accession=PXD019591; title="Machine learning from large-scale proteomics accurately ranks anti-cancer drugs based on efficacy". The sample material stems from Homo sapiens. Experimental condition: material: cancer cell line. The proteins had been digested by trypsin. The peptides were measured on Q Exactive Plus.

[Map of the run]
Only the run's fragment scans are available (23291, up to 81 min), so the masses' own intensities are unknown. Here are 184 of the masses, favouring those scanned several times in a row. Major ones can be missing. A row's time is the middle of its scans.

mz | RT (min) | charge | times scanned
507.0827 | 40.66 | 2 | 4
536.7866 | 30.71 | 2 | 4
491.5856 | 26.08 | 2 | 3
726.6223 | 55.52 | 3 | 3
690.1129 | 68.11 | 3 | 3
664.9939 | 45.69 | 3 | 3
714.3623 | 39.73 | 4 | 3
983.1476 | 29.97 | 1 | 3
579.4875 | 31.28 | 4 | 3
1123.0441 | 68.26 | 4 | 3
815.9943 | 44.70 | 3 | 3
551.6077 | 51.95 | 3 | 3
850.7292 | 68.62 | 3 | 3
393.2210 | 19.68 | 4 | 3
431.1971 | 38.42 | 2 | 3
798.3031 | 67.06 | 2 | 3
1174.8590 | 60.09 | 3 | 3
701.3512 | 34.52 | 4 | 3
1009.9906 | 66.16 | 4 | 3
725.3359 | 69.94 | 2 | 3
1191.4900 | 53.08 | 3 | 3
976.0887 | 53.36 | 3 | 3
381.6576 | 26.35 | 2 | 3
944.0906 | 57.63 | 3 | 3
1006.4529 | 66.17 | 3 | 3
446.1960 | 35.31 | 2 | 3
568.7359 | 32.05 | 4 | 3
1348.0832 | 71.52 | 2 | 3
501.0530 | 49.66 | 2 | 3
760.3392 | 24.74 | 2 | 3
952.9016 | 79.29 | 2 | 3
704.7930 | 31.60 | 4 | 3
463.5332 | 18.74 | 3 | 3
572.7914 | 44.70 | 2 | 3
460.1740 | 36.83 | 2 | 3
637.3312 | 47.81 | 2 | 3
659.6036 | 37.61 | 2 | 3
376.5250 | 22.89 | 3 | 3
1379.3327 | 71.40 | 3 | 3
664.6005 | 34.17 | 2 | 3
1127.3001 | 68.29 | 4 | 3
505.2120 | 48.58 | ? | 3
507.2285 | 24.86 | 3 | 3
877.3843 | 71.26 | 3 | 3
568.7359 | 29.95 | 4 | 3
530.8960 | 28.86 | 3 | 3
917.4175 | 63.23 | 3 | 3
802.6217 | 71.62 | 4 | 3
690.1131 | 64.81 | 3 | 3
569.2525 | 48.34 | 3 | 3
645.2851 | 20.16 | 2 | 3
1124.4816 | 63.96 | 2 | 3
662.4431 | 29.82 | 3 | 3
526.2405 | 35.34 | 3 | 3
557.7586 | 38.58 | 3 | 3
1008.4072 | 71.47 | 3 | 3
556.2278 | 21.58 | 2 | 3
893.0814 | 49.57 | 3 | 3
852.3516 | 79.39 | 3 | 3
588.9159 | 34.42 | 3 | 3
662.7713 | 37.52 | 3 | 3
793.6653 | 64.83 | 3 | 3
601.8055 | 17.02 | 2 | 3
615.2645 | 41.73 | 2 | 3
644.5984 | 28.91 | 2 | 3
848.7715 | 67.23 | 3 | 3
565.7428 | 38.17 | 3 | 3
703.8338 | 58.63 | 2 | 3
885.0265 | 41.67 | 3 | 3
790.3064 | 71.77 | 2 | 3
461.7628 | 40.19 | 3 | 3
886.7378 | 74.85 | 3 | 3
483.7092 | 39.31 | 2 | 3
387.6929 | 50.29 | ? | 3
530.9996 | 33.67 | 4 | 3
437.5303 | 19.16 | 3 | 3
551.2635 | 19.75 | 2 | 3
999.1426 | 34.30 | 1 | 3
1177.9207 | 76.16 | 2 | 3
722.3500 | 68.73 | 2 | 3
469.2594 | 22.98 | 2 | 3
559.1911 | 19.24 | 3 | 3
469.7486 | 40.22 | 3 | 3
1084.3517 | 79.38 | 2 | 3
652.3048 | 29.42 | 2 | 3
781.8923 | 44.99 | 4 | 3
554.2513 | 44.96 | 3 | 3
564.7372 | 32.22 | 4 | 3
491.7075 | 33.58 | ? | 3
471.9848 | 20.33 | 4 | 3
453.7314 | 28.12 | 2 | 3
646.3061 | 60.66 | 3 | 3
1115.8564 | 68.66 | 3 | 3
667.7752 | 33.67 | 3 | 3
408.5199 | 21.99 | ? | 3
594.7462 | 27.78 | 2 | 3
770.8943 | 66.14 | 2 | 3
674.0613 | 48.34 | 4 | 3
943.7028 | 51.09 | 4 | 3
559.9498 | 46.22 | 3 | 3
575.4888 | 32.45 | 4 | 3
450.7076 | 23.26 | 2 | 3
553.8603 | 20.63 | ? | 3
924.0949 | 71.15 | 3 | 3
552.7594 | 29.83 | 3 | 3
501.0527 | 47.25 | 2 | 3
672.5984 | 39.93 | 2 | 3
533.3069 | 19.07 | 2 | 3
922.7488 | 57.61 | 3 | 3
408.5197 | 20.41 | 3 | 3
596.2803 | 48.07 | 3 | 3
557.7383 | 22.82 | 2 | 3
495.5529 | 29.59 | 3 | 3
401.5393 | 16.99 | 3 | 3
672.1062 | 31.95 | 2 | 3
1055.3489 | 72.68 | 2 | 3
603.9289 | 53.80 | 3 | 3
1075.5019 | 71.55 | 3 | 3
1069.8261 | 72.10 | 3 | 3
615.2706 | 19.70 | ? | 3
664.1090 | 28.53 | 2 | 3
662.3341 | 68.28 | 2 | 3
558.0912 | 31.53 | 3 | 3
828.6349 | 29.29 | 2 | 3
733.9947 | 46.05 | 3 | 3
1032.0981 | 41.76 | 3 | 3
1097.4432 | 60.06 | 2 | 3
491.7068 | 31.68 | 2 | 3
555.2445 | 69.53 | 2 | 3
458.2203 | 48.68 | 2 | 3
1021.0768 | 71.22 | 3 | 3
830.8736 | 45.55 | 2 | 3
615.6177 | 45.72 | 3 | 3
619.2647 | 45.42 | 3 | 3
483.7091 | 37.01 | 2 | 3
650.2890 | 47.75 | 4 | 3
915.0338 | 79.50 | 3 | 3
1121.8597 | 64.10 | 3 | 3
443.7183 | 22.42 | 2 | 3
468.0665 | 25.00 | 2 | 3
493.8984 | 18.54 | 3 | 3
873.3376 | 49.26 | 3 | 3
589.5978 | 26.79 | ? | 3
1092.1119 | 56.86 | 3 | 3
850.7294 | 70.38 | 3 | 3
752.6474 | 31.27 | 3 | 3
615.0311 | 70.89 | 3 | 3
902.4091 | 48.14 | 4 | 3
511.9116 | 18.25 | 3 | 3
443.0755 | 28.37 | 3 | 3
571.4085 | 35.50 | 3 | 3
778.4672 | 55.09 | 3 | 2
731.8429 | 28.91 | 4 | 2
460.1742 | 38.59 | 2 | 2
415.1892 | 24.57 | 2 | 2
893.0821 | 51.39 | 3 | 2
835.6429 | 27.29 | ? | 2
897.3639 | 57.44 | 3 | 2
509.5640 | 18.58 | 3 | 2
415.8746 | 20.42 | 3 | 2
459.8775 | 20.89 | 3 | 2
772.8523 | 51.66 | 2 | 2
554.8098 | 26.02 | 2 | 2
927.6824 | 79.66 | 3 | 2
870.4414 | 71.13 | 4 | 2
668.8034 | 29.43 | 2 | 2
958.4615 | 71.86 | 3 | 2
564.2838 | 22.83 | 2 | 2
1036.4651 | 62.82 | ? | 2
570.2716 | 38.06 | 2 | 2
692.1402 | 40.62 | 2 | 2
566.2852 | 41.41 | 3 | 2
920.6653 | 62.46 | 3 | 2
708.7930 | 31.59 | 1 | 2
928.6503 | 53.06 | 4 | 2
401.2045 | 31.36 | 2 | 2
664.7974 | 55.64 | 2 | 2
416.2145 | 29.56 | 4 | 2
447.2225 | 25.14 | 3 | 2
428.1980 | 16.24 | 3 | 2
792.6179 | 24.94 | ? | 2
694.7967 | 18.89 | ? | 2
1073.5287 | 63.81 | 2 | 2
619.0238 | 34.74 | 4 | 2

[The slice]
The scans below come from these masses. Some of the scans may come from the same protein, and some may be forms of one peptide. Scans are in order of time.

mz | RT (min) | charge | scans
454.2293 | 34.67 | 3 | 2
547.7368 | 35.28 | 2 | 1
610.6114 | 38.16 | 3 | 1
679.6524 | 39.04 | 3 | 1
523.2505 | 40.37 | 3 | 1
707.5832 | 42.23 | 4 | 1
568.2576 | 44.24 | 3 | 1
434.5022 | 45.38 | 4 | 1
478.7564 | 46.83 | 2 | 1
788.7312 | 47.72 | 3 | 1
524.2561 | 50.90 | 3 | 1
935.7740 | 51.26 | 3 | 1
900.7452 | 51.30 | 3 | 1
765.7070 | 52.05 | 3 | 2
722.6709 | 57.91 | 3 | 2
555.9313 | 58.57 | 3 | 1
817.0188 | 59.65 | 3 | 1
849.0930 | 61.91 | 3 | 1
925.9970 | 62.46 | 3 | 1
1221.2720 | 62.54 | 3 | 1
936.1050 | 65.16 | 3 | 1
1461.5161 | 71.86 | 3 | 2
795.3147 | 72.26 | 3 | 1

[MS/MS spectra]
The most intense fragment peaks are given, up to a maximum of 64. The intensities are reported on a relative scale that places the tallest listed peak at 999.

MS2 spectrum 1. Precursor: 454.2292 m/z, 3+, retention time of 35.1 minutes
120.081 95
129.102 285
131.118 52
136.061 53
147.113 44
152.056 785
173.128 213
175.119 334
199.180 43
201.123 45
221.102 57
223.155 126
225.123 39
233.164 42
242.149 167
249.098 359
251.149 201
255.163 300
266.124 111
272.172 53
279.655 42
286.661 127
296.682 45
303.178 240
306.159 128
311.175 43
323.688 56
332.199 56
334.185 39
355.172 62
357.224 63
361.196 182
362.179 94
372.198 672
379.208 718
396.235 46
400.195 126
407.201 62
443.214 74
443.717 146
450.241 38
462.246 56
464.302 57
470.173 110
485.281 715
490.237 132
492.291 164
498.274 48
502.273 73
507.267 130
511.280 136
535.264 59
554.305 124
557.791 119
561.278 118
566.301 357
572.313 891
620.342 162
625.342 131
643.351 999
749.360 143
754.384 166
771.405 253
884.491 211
Identified fragments: y1 175.12, y2 303.18, y3 470.17, b2 242.15, b3 379.21, b4 492.29, y3-98 372.20, y4-98 485.28, y5-98 572.31, y5-98(2+) 286.66, y6-98 643.35, y7-98 771.41, y8-98 884.49, y9-98(2+) 511.28, b2-17 225.12, b3-18 361.20, b3-17 362.18, int SL-28 173.13, int SL 201.12, int HL-28 223.16, int HL 251.15, int QH 266.12, int HLQA 450.24, int QHLQ 507.27
Peptide call: LQHLQASLS[+79.9663]QR [high]

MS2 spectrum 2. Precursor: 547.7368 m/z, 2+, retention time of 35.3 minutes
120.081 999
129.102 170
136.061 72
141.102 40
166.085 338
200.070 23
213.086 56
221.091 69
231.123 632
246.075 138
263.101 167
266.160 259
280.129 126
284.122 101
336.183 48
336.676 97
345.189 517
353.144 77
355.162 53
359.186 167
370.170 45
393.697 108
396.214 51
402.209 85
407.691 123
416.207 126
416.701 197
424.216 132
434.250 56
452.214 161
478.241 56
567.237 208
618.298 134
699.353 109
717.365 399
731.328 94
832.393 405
Identified fragments: y1 166.09, y2 280.13, b2 266.16, b4 478.24, y2-17 263.10, y7-98 731.33, b6-98 618.30, b7-98 717.37, b7-98(2+) 359.19, b8-98(2+) 416.21, int PD 213.09, int PDA 284.12, imm. F 120.08
Peptide call: KHPDAS[+79.9663]VNF [high]

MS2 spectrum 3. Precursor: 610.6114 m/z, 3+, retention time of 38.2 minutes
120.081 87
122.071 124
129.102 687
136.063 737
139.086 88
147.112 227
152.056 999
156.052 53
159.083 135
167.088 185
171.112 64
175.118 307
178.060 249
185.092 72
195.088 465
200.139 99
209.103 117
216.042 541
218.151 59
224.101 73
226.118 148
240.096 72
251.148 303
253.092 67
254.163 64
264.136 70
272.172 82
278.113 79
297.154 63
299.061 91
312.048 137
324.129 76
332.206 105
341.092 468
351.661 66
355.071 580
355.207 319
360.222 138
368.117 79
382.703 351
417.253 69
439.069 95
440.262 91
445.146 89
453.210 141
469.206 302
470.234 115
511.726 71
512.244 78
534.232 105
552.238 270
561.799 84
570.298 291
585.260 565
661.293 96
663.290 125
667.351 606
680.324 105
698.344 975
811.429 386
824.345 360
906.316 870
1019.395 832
Identified fragments: y1 147.11, y2 218.15, y3 355.21, y4 470.23, y5 585.26, y6 698.34, y7 811.43, b2 195.09, b6 663.29, b7 906.32, b8 1019.40, y1-18 129.10, y2-18 200.14, y4-17 453.21, b7-17(2+) 445.15, int DHA 324.13, int DDH 368.12, int PQQD 469.21, imm. Y(ph) 216.04
Peptide call: GHPQQDY[+79.9663]LIIDDHAK [high]

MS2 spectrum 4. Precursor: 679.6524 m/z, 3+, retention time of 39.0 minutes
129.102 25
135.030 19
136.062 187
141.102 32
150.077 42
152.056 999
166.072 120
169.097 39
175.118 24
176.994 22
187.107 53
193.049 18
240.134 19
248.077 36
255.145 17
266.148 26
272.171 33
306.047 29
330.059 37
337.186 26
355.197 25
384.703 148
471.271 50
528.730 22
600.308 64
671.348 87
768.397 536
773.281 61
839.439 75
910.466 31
Identified fragments: y1 175.12, y2 272.17, y4 471.27, y5 600.31, y6 671.35, y7 768.40, y7(2+) 384.70, y8 839.44, y9 910.47, y2-17 255.15, b8-18 773.28, int PAA 240.13, int PPA 266.15, int PPAA 337.19
Peptide call: GPSPSS[+79.9663]PTPPAAAAPAEQAPR [low]; or GPS[+79.9663]PSSPTPPAAAAPAEQAPR [very low]; or GPSPSSPT[+79.9663]PPAAAAPAEQAPR [very low]; or GPSPS[+79.9663]SPTPPAAAAPAEQAPR [very low]
The doubt is over which residue is modified.

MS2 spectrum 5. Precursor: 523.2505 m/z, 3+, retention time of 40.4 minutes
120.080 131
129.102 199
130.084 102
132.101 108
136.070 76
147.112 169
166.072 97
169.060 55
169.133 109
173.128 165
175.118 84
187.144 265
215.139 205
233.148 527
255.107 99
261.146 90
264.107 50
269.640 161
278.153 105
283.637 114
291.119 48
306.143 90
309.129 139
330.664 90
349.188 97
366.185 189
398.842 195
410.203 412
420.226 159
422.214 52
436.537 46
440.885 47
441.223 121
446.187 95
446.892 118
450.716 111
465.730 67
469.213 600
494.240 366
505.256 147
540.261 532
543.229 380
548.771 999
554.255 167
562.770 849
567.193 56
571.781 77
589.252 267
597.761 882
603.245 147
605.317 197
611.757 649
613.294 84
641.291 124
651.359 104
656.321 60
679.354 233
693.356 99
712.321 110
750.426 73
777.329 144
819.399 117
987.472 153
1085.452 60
Identified fragments: y1 132.10, y2 233.15, b4 567.19, b6 777.33, b9 1085.45, b9(2+) 543.23, b10(2+) 611.76, y2-18 215.14, b2-17 255.11, b4-98 469.21, b5-98(2+) 283.64, b6-98 679.35, b9-98 987.47, b9-98(2+) 494.24, b10-98(2+) 562.77, b10-17(2+) 603.25, int HGN 309.13, int LHGN 422.21, int HGNH 446.19, int PLHGNH 656.32
Peptide call: DRQS[+79.9663]PLHGNHITI [high]

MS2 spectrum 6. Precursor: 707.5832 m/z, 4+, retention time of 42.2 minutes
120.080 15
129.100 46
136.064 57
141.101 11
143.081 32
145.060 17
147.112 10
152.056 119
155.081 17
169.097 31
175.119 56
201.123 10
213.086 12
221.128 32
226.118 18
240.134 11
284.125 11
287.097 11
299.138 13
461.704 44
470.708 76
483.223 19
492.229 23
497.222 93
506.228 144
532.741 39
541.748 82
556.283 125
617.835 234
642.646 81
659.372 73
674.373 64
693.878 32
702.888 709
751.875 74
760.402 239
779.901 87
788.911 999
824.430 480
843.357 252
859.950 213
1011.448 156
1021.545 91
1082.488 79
Identified fragments: y1 175.12, y14(2+) 751.88, b4 287.10, b9 843.36, b10(2+) 470.71, b11 1011.45, b11(2+) 506.23, b12 1082.49, b12(2+) 541.75, y5-98 556.28, y10-98 1021.55, y12-98(2+) 617.84, y13-98(2+) 674.37, y14-98(2+) 702.89, y15-98(2+) 760.40, y16-98(2+) 788.91, y17-98(2+) 824.43, y18-98(2+) 859.95, b10-18(2+) 461.70, b11-18(2+) 497.22, b12-18(2+) 532.74, a2 145.06, int PA-28 141.10, int AA 143.08, int GP 155.08, int PA 169.10, int GPA 226.12, int PAA 240.13, int EGP 284.13
Peptide call: DGGGVRDEGPAAAGDGLGRPLGPTPS[+79.9663]QSR [low]; or DGGGVRDEGPAAAGDGLGRPLGPTPSQS[+79.9663]R [low]; or DGGGVRDEGPAAAGDGLGRPLGPT[+79.9663]PSQSR [very low]
The doubt is over which residue is modified.

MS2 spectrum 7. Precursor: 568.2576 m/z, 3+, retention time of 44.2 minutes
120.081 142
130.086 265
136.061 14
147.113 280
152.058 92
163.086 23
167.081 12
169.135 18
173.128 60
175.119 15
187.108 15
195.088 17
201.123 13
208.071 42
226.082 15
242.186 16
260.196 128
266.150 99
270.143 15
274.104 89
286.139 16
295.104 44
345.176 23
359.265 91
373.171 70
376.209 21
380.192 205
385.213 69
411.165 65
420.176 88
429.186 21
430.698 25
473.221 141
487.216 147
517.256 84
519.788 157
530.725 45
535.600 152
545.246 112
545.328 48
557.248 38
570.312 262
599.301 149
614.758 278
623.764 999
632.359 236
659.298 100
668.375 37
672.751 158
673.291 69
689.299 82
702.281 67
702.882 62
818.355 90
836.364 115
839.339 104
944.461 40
Identified fragments: y1 147.11, y2 260.20, y3 359.27, y5 545.33, y6 632.36, y7(2+) 385.21, y11(2+) 599.30, b2 226.08, b12(2+) 672.75, y1-17 130.09, y2-18 242.19, y7-18(2+) 376.21, b2-18 208.07, b3-98 295.10, b5-98 545.25, b7-98 689.30, b8-98 836.36, b9-98(2+) 487.22, b12-98(2+) 623.76, b13-98(2+) 673.29, precursor-98(3+) 535.60, int HG 195.09, int SAD 274.10, int ADV 286.14, int SADV 373.17, int HGSF 429.19, imm. F 120.08
Peptide call: [-17.0265]-QNS[+79.9663]LHGSFHSADVLK [high]

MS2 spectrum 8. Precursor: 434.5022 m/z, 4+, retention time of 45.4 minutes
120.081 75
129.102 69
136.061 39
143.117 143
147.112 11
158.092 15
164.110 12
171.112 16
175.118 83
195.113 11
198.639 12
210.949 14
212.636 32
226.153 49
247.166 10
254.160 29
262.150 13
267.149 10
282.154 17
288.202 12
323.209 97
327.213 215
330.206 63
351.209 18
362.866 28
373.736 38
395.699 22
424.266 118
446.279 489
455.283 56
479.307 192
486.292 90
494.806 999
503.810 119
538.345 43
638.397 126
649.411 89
Identified fragments: y1 175.12, y2 288.20, y9(3+) 362.87, b2 171.11, b3 327.21, b3(2+) 164.11, b4 424.27, b4(2+) 212.64, b6 649.41, b7(2+) 373.74, y1-17 158.09, y6-98 638.40, y8-98(2+) 446.28, y9-98(2+) 494.81, a2 143.12, int PP 195.11, int PK 226.15, int RP 254.16, int PPK 323.21, int RPPK 479.31
Peptide call: GLRPPKPPRPAS[+79.9663]LLR [high]

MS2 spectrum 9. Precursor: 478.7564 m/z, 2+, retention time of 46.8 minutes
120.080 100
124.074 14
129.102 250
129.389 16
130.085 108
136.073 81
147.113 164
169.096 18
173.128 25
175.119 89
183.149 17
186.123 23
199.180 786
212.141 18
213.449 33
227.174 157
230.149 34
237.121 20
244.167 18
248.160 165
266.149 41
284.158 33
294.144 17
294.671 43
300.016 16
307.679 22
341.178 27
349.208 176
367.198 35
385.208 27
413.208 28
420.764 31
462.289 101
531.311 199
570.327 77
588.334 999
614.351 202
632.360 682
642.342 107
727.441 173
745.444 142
Identified fragments: y1 147.11, y2 248.16, y3 349.21, y4 462.29, b2 227.17, y1-18 129.10, y1-17 130.09, y2-18 230.15, y5-98 531.31, y6-98 632.36, y7-98 745.44, y7-18(2+) 413.21, a2 199.18
Peptide call: LLTS[+79.9663]ITTK [fairly high]; or LLT[+79.9663]SITTK [very low]
The doubt is over which residue is modified.

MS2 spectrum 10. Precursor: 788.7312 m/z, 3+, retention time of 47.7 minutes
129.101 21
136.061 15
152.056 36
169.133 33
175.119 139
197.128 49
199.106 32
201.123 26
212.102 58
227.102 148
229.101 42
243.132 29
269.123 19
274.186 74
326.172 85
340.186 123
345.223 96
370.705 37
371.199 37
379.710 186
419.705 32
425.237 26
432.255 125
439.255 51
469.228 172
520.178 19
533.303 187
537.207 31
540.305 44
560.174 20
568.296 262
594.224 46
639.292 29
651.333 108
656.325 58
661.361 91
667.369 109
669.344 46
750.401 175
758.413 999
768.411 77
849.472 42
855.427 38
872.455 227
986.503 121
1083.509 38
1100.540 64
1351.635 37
Identified fragments: y1 175.12, y2 274.19, y3 345.22, y4 432.26, y5 533.30, y6 661.36, y7 758.41, y7(2+) 379.71, y8 872.46, y9 986.50, y10 1100.54, y12(2+) 656.33, b2 197.13, b3 326.17, b4 439.26, b5 568.30, b6 667.37, b7 768.41, y7-18(2+) 370.71, y7-17(2+) 371.20, y8-17 855.43, y10-17 1083.51, y13-17 1351.64, b7-18 750.40, b8-18 849.47, a2 169.13, a5 540.31, int PE-28 199.11, int VT 201.12, int PN 212.10, int PE 227.10, int EI 243.13, int GPN 269.12, int PEI 340.19, int PEIE 469.23, int PEIEVT 669.34
Peptide call: VPEIEVTVEGPNNNNPQTSAVR [high]

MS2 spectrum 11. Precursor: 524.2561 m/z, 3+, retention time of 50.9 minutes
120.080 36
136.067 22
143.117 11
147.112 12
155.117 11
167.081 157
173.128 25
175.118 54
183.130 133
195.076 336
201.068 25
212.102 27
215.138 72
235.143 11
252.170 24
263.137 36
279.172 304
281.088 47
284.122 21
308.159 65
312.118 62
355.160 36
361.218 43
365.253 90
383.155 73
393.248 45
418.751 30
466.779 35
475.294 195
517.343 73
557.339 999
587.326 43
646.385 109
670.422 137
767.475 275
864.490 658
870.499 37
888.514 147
Identified fragments: y1 147.11, y4 517.34, y5 646.39, y7 888.51, y10(2+) 587.33, y7-18 870.50, b2-98 201.07
Peptide call: MS[+79.9663]VDAVEIETLRK [fairly high]

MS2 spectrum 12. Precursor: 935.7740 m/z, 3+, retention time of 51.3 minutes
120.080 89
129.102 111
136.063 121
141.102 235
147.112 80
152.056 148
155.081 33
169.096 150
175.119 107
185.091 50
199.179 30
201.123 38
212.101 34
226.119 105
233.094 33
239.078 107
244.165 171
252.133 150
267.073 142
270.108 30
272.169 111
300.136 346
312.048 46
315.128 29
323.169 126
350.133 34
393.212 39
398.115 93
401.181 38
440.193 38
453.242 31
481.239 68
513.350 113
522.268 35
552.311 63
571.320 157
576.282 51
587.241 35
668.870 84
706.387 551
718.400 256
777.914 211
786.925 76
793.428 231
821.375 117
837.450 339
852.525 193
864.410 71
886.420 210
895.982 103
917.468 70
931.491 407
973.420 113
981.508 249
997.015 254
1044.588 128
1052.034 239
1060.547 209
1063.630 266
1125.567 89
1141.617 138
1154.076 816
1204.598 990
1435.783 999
Identified fragments: y1 147.11, y4 513.35, y7 852.53, y9 1063.63, y13 1435.78, y13(2+) 718.40, y14(2+) 786.93, y16(2+) 895.98, y17(2+) 931.49, y18(2+) 997.02, y20(2+) 1125.57, y21(2+) 1154.08, y22(2+) 1204.60, b2 267.07, b3 398.12, y1-18 129.10, y14-18(2+) 777.91, y19-18(2+) 1052.03, b2-98 169.10, b3-98 300.14, b4-98 401.18, b6-98 587.24, a2 239.08, int PS 185.09, int PN 212.10, int MT 233.09, int GEQ 315.13, imm. F 120.08
Peptide call: S[+79.9663]VMTGEQMAAFHPSSTPNPLERPIK [high]

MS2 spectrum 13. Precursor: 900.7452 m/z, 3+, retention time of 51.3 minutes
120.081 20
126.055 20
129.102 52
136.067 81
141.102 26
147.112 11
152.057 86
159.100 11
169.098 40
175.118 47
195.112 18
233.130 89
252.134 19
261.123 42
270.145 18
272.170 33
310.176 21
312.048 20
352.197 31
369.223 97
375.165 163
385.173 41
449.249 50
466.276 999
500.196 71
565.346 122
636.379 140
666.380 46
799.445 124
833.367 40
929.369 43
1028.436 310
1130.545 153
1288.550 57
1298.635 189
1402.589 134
Identified fragments: y1 175.12, y2 272.17, y3 369.22, y4 466.28, y5 565.35, y6 636.38, y7 799.45, y10 1130.55, y12 1298.64, b8 1028.44, b10 1288.55, b11 1402.59, y3-17 352.20, y4-17 449.25, int PA-28 141.10, int PA 169.10, int PP 195.11, int PY-28 233.13, int PAT-18 252.13, int PY 261.12, int PAT 270.15, int PYN 375.17, int PATD 385.17, int PATDD 500.20
Peptide call: VKEEGY[+79.9663]ELPYNPATDDYAVPPPR [high]

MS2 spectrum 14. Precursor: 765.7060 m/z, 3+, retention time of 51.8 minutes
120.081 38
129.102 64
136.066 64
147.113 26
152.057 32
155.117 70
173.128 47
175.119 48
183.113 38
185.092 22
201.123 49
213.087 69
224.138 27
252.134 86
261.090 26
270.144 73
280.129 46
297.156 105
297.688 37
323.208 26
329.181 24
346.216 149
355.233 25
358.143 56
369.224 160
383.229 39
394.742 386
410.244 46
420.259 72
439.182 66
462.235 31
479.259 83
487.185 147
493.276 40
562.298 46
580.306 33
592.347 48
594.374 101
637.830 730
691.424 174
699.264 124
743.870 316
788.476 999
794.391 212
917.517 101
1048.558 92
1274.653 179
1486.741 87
Identified fragments: y1 175.12, y3 369.22, y5 594.37, y5(2+) 297.69, y6 691.42, y6(2+) 346.22, y7 788.48, y7(2+) 394.74, y8 917.52, y9 1048.56, y11 1274.65, y11(2+) 637.83, y13 1486.74, y13(2+) 743.87, y14(2+) 794.39, b2 201.12, b2-18 183.11, b3-98 270.14, b4-98 383.23, a2 173.13, int PD-28 185.09, int PD 213.09, int EM 261.09, int PPK 323.21, int NLT 329.18, int PEM 358.14, int PPPK 420.26, int PDPE 439.18, int PEME 487.19, int PDPEME 699.26
Peptide call: LSS[+79.9663]LNLTPDPEMEPPPKPPR [fairly high]; or LS[+79.9663]SLNLTPDPEMEPPPKPPR [very low]
The doubt is over which residue is modified.

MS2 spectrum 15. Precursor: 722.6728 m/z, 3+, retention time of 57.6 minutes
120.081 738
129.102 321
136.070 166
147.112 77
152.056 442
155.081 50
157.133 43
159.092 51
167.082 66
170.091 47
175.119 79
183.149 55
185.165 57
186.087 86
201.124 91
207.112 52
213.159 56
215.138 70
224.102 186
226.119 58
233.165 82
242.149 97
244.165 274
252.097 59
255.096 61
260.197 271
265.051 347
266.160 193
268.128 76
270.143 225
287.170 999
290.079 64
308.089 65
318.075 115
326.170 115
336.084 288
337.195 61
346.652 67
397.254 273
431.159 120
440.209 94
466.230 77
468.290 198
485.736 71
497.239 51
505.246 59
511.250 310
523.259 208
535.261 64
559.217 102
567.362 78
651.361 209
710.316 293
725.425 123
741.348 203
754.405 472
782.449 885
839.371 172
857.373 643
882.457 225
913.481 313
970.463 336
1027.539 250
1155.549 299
Identified fragments: y2 260.20, y3 397.25, y4 468.29, y5 567.36, y7 725.43, y8 782.45, y9 913.48, y10 1027.54, b2-98 167.08, b3-98 268.13, b8-98 710.32, b9-98 857.37, b10-98 970.46, b12-98 1155.55, int AHK 337.20, int PTGPS 440.21, imm. F 120.08
Peptide call: S[+79.9663]PTGPSNSFLANMGGTVAHKI [fairly high]

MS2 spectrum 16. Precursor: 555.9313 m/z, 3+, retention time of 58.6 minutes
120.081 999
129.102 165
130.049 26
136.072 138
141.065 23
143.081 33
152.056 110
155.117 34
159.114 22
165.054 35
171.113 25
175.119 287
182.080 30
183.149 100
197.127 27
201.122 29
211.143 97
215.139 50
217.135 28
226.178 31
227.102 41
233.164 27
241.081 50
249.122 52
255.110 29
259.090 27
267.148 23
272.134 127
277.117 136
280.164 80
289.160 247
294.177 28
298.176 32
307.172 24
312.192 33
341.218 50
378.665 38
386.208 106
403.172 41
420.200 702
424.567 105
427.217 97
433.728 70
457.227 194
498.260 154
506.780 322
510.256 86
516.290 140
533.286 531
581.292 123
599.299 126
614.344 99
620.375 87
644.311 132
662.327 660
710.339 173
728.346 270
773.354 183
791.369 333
Identified fragments: y1 175.12, y2 289.16, y3 420.20, y4 533.29, y4(2+) 267.15, y5 662.33, y6 791.37, b3 312.19, b6 599.30, b7 728.35, y2-17 272.13, y3-17 403.17, y5-18 644.31, y6-18 773.35, b3-18 294.18, b5-18 510.26, b6-18 581.29, b7-18 710.34, a2 171.11, int PL-28 183.15, int LS 201.12, int PL 211.14, int EE-18 241.08, int EF-28 249.12, int EE 259.09, int EF 277.12, int PLS-18 280.16, int PLS 298.18, int PLSE 427.22, imm. F 120.08
Peptide call: TPLSEAEFEEIMNR [high]

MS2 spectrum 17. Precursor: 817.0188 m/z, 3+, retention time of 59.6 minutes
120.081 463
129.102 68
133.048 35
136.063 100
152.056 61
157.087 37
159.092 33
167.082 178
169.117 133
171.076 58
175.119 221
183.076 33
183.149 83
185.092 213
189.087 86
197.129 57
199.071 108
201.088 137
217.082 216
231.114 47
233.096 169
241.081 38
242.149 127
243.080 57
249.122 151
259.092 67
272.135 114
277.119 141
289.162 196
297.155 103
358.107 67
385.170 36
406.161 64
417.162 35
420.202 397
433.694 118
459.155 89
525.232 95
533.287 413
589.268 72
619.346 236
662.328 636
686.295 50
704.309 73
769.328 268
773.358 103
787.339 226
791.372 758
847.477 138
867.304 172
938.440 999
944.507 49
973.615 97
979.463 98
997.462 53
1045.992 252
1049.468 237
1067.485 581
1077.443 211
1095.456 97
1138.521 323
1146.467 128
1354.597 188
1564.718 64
Compared with scan 16, this peptide measures about 783.26 Da heavier. Recurring here: scan 16's y1, y2, y3, y4, y5 and y6. Shifted by that mass: scan 16's b3 to 1095.46 (b9 here).
Identified fragments: y1 175.12, y2 289.16, y3 420.20, y4 533.29, y5 662.33, y6 791.37, y7 938.44, y8 1067.49, y9 1138.52, y11 1354.60, y13 1564.72, b6 704.31, b9 1095.46, y2-17 272.14, y6-18 773.36, y8-18 1049.47, y18-98(2+) 1045.99, b2-18 243.08, b3-18 358.11, b4-18 459.16, b6-18 686.30, b7-98 787.34, b7-18 867.30, b9-18 1077.44, a2 233.10, int EA-18 183.08, int DT-28 189.09, int DT-18 199.07, int EA 201.09, int DT 217.08, int EE-18 241.08, int EF-28 249.12, int EE 259.09, int EF 277.12, int EFE 406.16, int SEAE 417.16, imm. F 120.08
Peptide call: EMDTART[+79.9663]PLSEAEFEEIMNR [fairly high]; or EMDT[+79.9663]ARTPLSEAEFEEIMNR [very low]
The doubt is over which residue is modified.

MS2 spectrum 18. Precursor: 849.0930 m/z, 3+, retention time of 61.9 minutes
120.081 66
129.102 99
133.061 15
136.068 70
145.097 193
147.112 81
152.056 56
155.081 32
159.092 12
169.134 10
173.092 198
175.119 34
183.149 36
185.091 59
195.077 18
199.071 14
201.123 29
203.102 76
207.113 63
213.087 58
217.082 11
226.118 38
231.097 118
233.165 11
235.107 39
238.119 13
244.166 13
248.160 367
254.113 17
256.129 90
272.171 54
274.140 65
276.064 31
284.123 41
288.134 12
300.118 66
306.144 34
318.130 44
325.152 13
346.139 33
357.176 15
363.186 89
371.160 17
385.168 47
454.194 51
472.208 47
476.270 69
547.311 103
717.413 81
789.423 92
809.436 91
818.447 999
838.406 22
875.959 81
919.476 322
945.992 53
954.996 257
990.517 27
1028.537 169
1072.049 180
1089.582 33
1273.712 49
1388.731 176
Identified fragments: y1 147.11, y2 248.16, y3 363.19, y4 476.27, y5 547.31, y7 717.41, y14(2+) 818.45, y15(2+) 875.96, y16(2+) 919.48, y17(2+) 955.00, y18(2+) 1028.54, y19(2+) 1072.05, b2 173.09, b3 274.14, y1-18 129.10, y14-18(2+) 809.44, y17-18(2+) 945.99, b2-18 155.08, b3-18 256.13, b4-18 385.17, b5-18 472.21, a2 145.10, int DP-28 185.09, int ES-18 199.07, int TE-28 203.10, int SF-28 207.11, int DP 213.09, int ES 217.08, int TE 231.10, int SF 235.11, int SFA-18 288.13, int SDP 300.12, int SFA 306.14, int TES 318.13, imm. F 120.08
Peptide call: TATESFASDPILY[+79.9663]RPVAVALDTK [high]

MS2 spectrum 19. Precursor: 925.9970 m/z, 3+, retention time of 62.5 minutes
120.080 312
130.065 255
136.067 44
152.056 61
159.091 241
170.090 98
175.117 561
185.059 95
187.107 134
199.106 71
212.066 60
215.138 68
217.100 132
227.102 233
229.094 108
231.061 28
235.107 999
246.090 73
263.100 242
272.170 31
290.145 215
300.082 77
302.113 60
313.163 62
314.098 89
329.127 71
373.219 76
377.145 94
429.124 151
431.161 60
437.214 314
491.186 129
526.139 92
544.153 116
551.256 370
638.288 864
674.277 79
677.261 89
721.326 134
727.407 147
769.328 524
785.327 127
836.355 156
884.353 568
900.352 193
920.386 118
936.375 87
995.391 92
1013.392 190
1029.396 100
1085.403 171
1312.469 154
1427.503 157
Identified fragments: y1 175.12, y2 290.15, y3 437.21, y4 551.26, y5 638.29, y6 769.33, y7 884.35, y8 1013.39, b2 263.10, b3 377.15, b4 491.19, b5 677.26, b7 920.39, y8-18 995.39, y11-98 1312.47, y12-98 1427.50, a2 235.11, int NN 229.09, int DD 231.06, imm. F 120.08, imm. W 159.09
Peptide call: DFNNWKDW[+15.9949]EDDS[+79.9663]DEDMSNFDR [fairly high]; or DFNNW[+15.9949]KDWEDDS[+79.9663]DEDMSNFDR [very low]
The doubt is over which residue is modified.

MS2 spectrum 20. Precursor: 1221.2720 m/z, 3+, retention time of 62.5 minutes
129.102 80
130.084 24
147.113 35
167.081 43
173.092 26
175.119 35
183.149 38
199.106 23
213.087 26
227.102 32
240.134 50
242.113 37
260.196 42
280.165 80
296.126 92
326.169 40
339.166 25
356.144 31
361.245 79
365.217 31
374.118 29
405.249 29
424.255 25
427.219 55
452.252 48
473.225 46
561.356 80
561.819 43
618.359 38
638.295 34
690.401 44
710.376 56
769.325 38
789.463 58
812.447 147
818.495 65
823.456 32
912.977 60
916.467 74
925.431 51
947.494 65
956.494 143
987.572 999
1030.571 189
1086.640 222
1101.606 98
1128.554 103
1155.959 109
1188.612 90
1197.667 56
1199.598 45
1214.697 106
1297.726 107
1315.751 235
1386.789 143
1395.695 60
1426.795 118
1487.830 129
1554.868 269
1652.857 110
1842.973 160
Identified fragments: y1 147.11, y2 260.20, y3 361.25, y5 561.36, y6 690.40, y9 987.57, y10 1086.64, y11 1214.70, y12 1315.75, y13 1386.79, y14 1487.83, y17 1842.97, b2 173.09, b8 916.47, b10 1128.55, b11 1199.60, b13 1395.70, b15 1652.86, y1-18 129.10, y1-17 130.08, y11-17 1197.67, y17-18(2+) 912.98, y18-98(2+) 956.49, b3-98 242.11, b4-98 339.17, b5-98 452.25, b8-98 818.50, b10-98 1030.57, b11-98 1101.61, b13-98 1297.73, b15-98 1554.87, precursor-98(3+) 1188.61, int PE-28 199.11, int PD 213.09, int PE 227.10, int PVE 326.17, int PEE 356.14, int PSLE 427.22
Peptide call: TAS[+79.9663]PLPLRPDAPVEKS[+79.9663]PEETATQVPSLESLTLK [fairly high]

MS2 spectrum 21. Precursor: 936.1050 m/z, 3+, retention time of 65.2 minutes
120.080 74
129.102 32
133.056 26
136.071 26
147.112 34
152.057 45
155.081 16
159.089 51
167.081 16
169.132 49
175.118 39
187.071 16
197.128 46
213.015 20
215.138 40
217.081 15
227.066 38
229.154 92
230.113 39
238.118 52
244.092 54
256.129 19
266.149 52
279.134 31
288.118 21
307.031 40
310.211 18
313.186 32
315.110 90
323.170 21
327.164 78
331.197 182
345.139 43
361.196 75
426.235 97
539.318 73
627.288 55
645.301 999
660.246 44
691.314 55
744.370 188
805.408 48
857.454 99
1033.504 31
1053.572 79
Identified fragments: y1 147.11, y3 331.20, y6 645.30, y7 744.37, y8 857.45, y10 1053.57, b2 187.07, b3 288.12, b6 660.25, y1-18 129.10, y3-18 313.19, y6-18 627.29, int PG 155.08, int PV-28 169.13, int PV 197.13, int LT 215.14, int DT 217.08, int TQ 230.11, int TPG-18 238.12, int QD 244.09, int TPG 256.13, int PVL 310.21, int PGC[+57.0215] 315.11, int PGTA 327.16, int DTQ 345.14, int PGTAV 426.24, int PGTAVL 539.32, imm. W 159.09
Peptide call: ADTQDEWTPGTAVLTS[+79.9663]PVLVPGC[+57.0215]PSK [medium]; or ADTQDEWTPGTAVLT[+79.9663]SPVLVPGC[+57.0215]PSK [very low]; or ADTQDEWT[+79.9663]PGTAVLTSPVLVPGC[+57.0215]PSK [very low]
The doubt is over which residue is modified.

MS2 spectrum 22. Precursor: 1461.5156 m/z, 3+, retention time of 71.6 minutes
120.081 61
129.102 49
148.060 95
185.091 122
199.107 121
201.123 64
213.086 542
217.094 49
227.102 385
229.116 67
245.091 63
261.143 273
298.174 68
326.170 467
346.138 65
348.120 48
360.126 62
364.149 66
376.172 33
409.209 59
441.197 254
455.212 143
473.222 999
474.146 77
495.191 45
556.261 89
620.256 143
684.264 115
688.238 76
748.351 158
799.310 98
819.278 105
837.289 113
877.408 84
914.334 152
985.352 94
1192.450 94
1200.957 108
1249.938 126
Identified fragments: y1 148.06, y2 261.14, y3 376.17, y4 473.22, y5 620.26, y6 748.35, b3 364.15, b4 495.19, b8 985.35, y4-18 455.21, y5-64 556.26, b2-18 217.09, b3-18 346.14, b7-17 837.29, int PD-28 185.09, int PE-28 199.11, int DL-28 201.12, int PD 213.09, int PE 227.10, int DL 229.12, int DLP 326.17, int SEM 348.12, int PEVD 441.20, imm. F 120.08
Peptide call: FSEMMNNMGGDEDVDLPEVDGADDDS[+79.9663]QDS[+79.9663]DDEKM[+15.9949]PDLE [fairly high]

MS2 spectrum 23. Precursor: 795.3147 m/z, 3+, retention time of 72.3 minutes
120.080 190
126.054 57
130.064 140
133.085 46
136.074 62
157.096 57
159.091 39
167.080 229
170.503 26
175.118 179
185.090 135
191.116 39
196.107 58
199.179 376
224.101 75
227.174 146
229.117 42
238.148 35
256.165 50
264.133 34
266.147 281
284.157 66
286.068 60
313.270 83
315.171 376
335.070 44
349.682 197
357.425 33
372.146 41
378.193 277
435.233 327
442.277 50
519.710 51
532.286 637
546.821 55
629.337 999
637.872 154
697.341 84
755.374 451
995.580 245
Identified fragments: y1 175.12, y3 435.23, y4 532.29, y5 629.34, y5(2+) 315.17, b2 227.17, y6-98(2+) 349.68, y7-98 755.37, y7-98(2+) 378.19, a2 199.18, imm. Y 136.07, imm. W 159.09
Peptide call: LLPS[+79.9663]VWSES[+79.9663]EDGAGS[+79.9663]PPPYR [very low]; or LLPS[+79.9663]VWS[+79.9663]ESEDGAGS[+79.9663]PPPYR [very low]; or LLPSVWS[+79.9663]ES[+79.9663]EDGAGS[+79.9663]PPPYR [very low]
The doubt is over which residue is modified.

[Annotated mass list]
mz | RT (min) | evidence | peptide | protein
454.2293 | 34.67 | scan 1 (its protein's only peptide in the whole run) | LQHLQASLS[+79.9663]QR | RECQL4 (rests on one peptide)
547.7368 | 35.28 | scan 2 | KHPDAS[+79.9663]VNF | HMGB1
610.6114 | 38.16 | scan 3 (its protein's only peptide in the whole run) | GHPQQDY[+79.9663]LIIDDHAK | TUT7 (rests on one peptide)
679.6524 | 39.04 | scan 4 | GPSPSS[+79.9663]PTPPAAAAPAEQAPR (site uncertain) | GLCCI1
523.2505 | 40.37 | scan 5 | DRQS[+79.9663]PLHGNHITI | GLCCI1
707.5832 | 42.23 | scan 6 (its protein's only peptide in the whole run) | DGGGVRDEGPAAAGDGLGRPLGPTPS[+79.9663]QSR (site uncertain) | SLC12A2 (rests on one peptide)
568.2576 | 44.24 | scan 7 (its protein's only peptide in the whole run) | [-17.0265]-QNS[+79.9663]LHGSFHSADVLK | BMP2K (rests on one peptide)
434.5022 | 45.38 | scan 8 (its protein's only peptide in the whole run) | GLRPPKPPRPAS[+79.9663]LLR | DNAJB6 (rests on one peptide)
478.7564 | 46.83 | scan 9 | LLTS[+79.9663]ITTK (site uncertain) | ANLN
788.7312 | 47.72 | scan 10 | VPEIEVTVEGPNNNNPQTSAVR | GTF2I
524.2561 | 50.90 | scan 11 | MS[+79.9663]VDAVEIETLRK | GTF2I
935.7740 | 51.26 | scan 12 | S[+79.9663]VMTGEQMAAFHPSSTPNPLERPIK | ARHGAP25
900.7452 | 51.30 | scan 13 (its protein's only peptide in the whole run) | VKEEGY[+79.9663]ELPYNPATDDYAVPPPR | DOK1 (rests on one peptide)
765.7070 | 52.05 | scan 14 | LSS[+79.9663]LNLTPDPEMEPPPKPPR (site uncertain) | MICAL1
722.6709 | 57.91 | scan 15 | S[+79.9663]PTGPSNSFLANMGGTVAHKI | RBM17
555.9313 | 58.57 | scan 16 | TPLSEAEFEEIMNR | CPSF6
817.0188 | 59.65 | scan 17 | EMDTART[+79.9663]PLSEAEFEEIMNR (site uncertain) | CPSF6
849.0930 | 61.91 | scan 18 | TATESFASDPILY[+79.9663]RPVAVALDTK | PKM
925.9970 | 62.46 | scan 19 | DFNNWKDW[+15.9949]EDDS[+79.9663]DEDMSNFDR (site uncertain) | PTGES3
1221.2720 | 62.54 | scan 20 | TAS[+79.9663]PLPLRPDAPVEKS[+79.9663]PEETATQVPSLESLTLK | CHD8
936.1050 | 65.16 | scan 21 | ADTQDEWTPGTAVLTS[+79.9663]PVLVPGC[+57.0215]PSK (site uncertain) | MBD1
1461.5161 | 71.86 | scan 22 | FSEMMNNMGGDEDVDLPEVDGADDDS[+79.9663]QDS[+79.9663]DDEKM[+15.9949]PDLE | PTGES3
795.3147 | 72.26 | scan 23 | LLPS[+79.9663]VWSES[+79.9663]EDGAGS[+79.9663]PPPYR (only a guess) | MBD1, if the peptide is right

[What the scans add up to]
- Scans 4 and 5: 2 peptides of Glucocorticoid-induced transcript 1 protein (GLCCI1, Q86VQ1). These scans cover residues 103-123 and 255-267 of its 547 residues.
- Scans 10 and 11: 2 peptides of General transcription factor II-I (GTF2I, P78347). These scans cover residues 102-114 and 681-702 of its 998 residues.
- Scans 16 and 17: 2 peptides of Cleavage and polyadenylation specificity factor subunit 6 (CPSF6, Q16630). These scans cover residues 401-420 of its 551 residues.
- Scans 19 and 22: 2 peptides of Prostaglandin E synthase 3 (PTGES3, Q15185). These scans cover residues 102-160 of its 160 residues.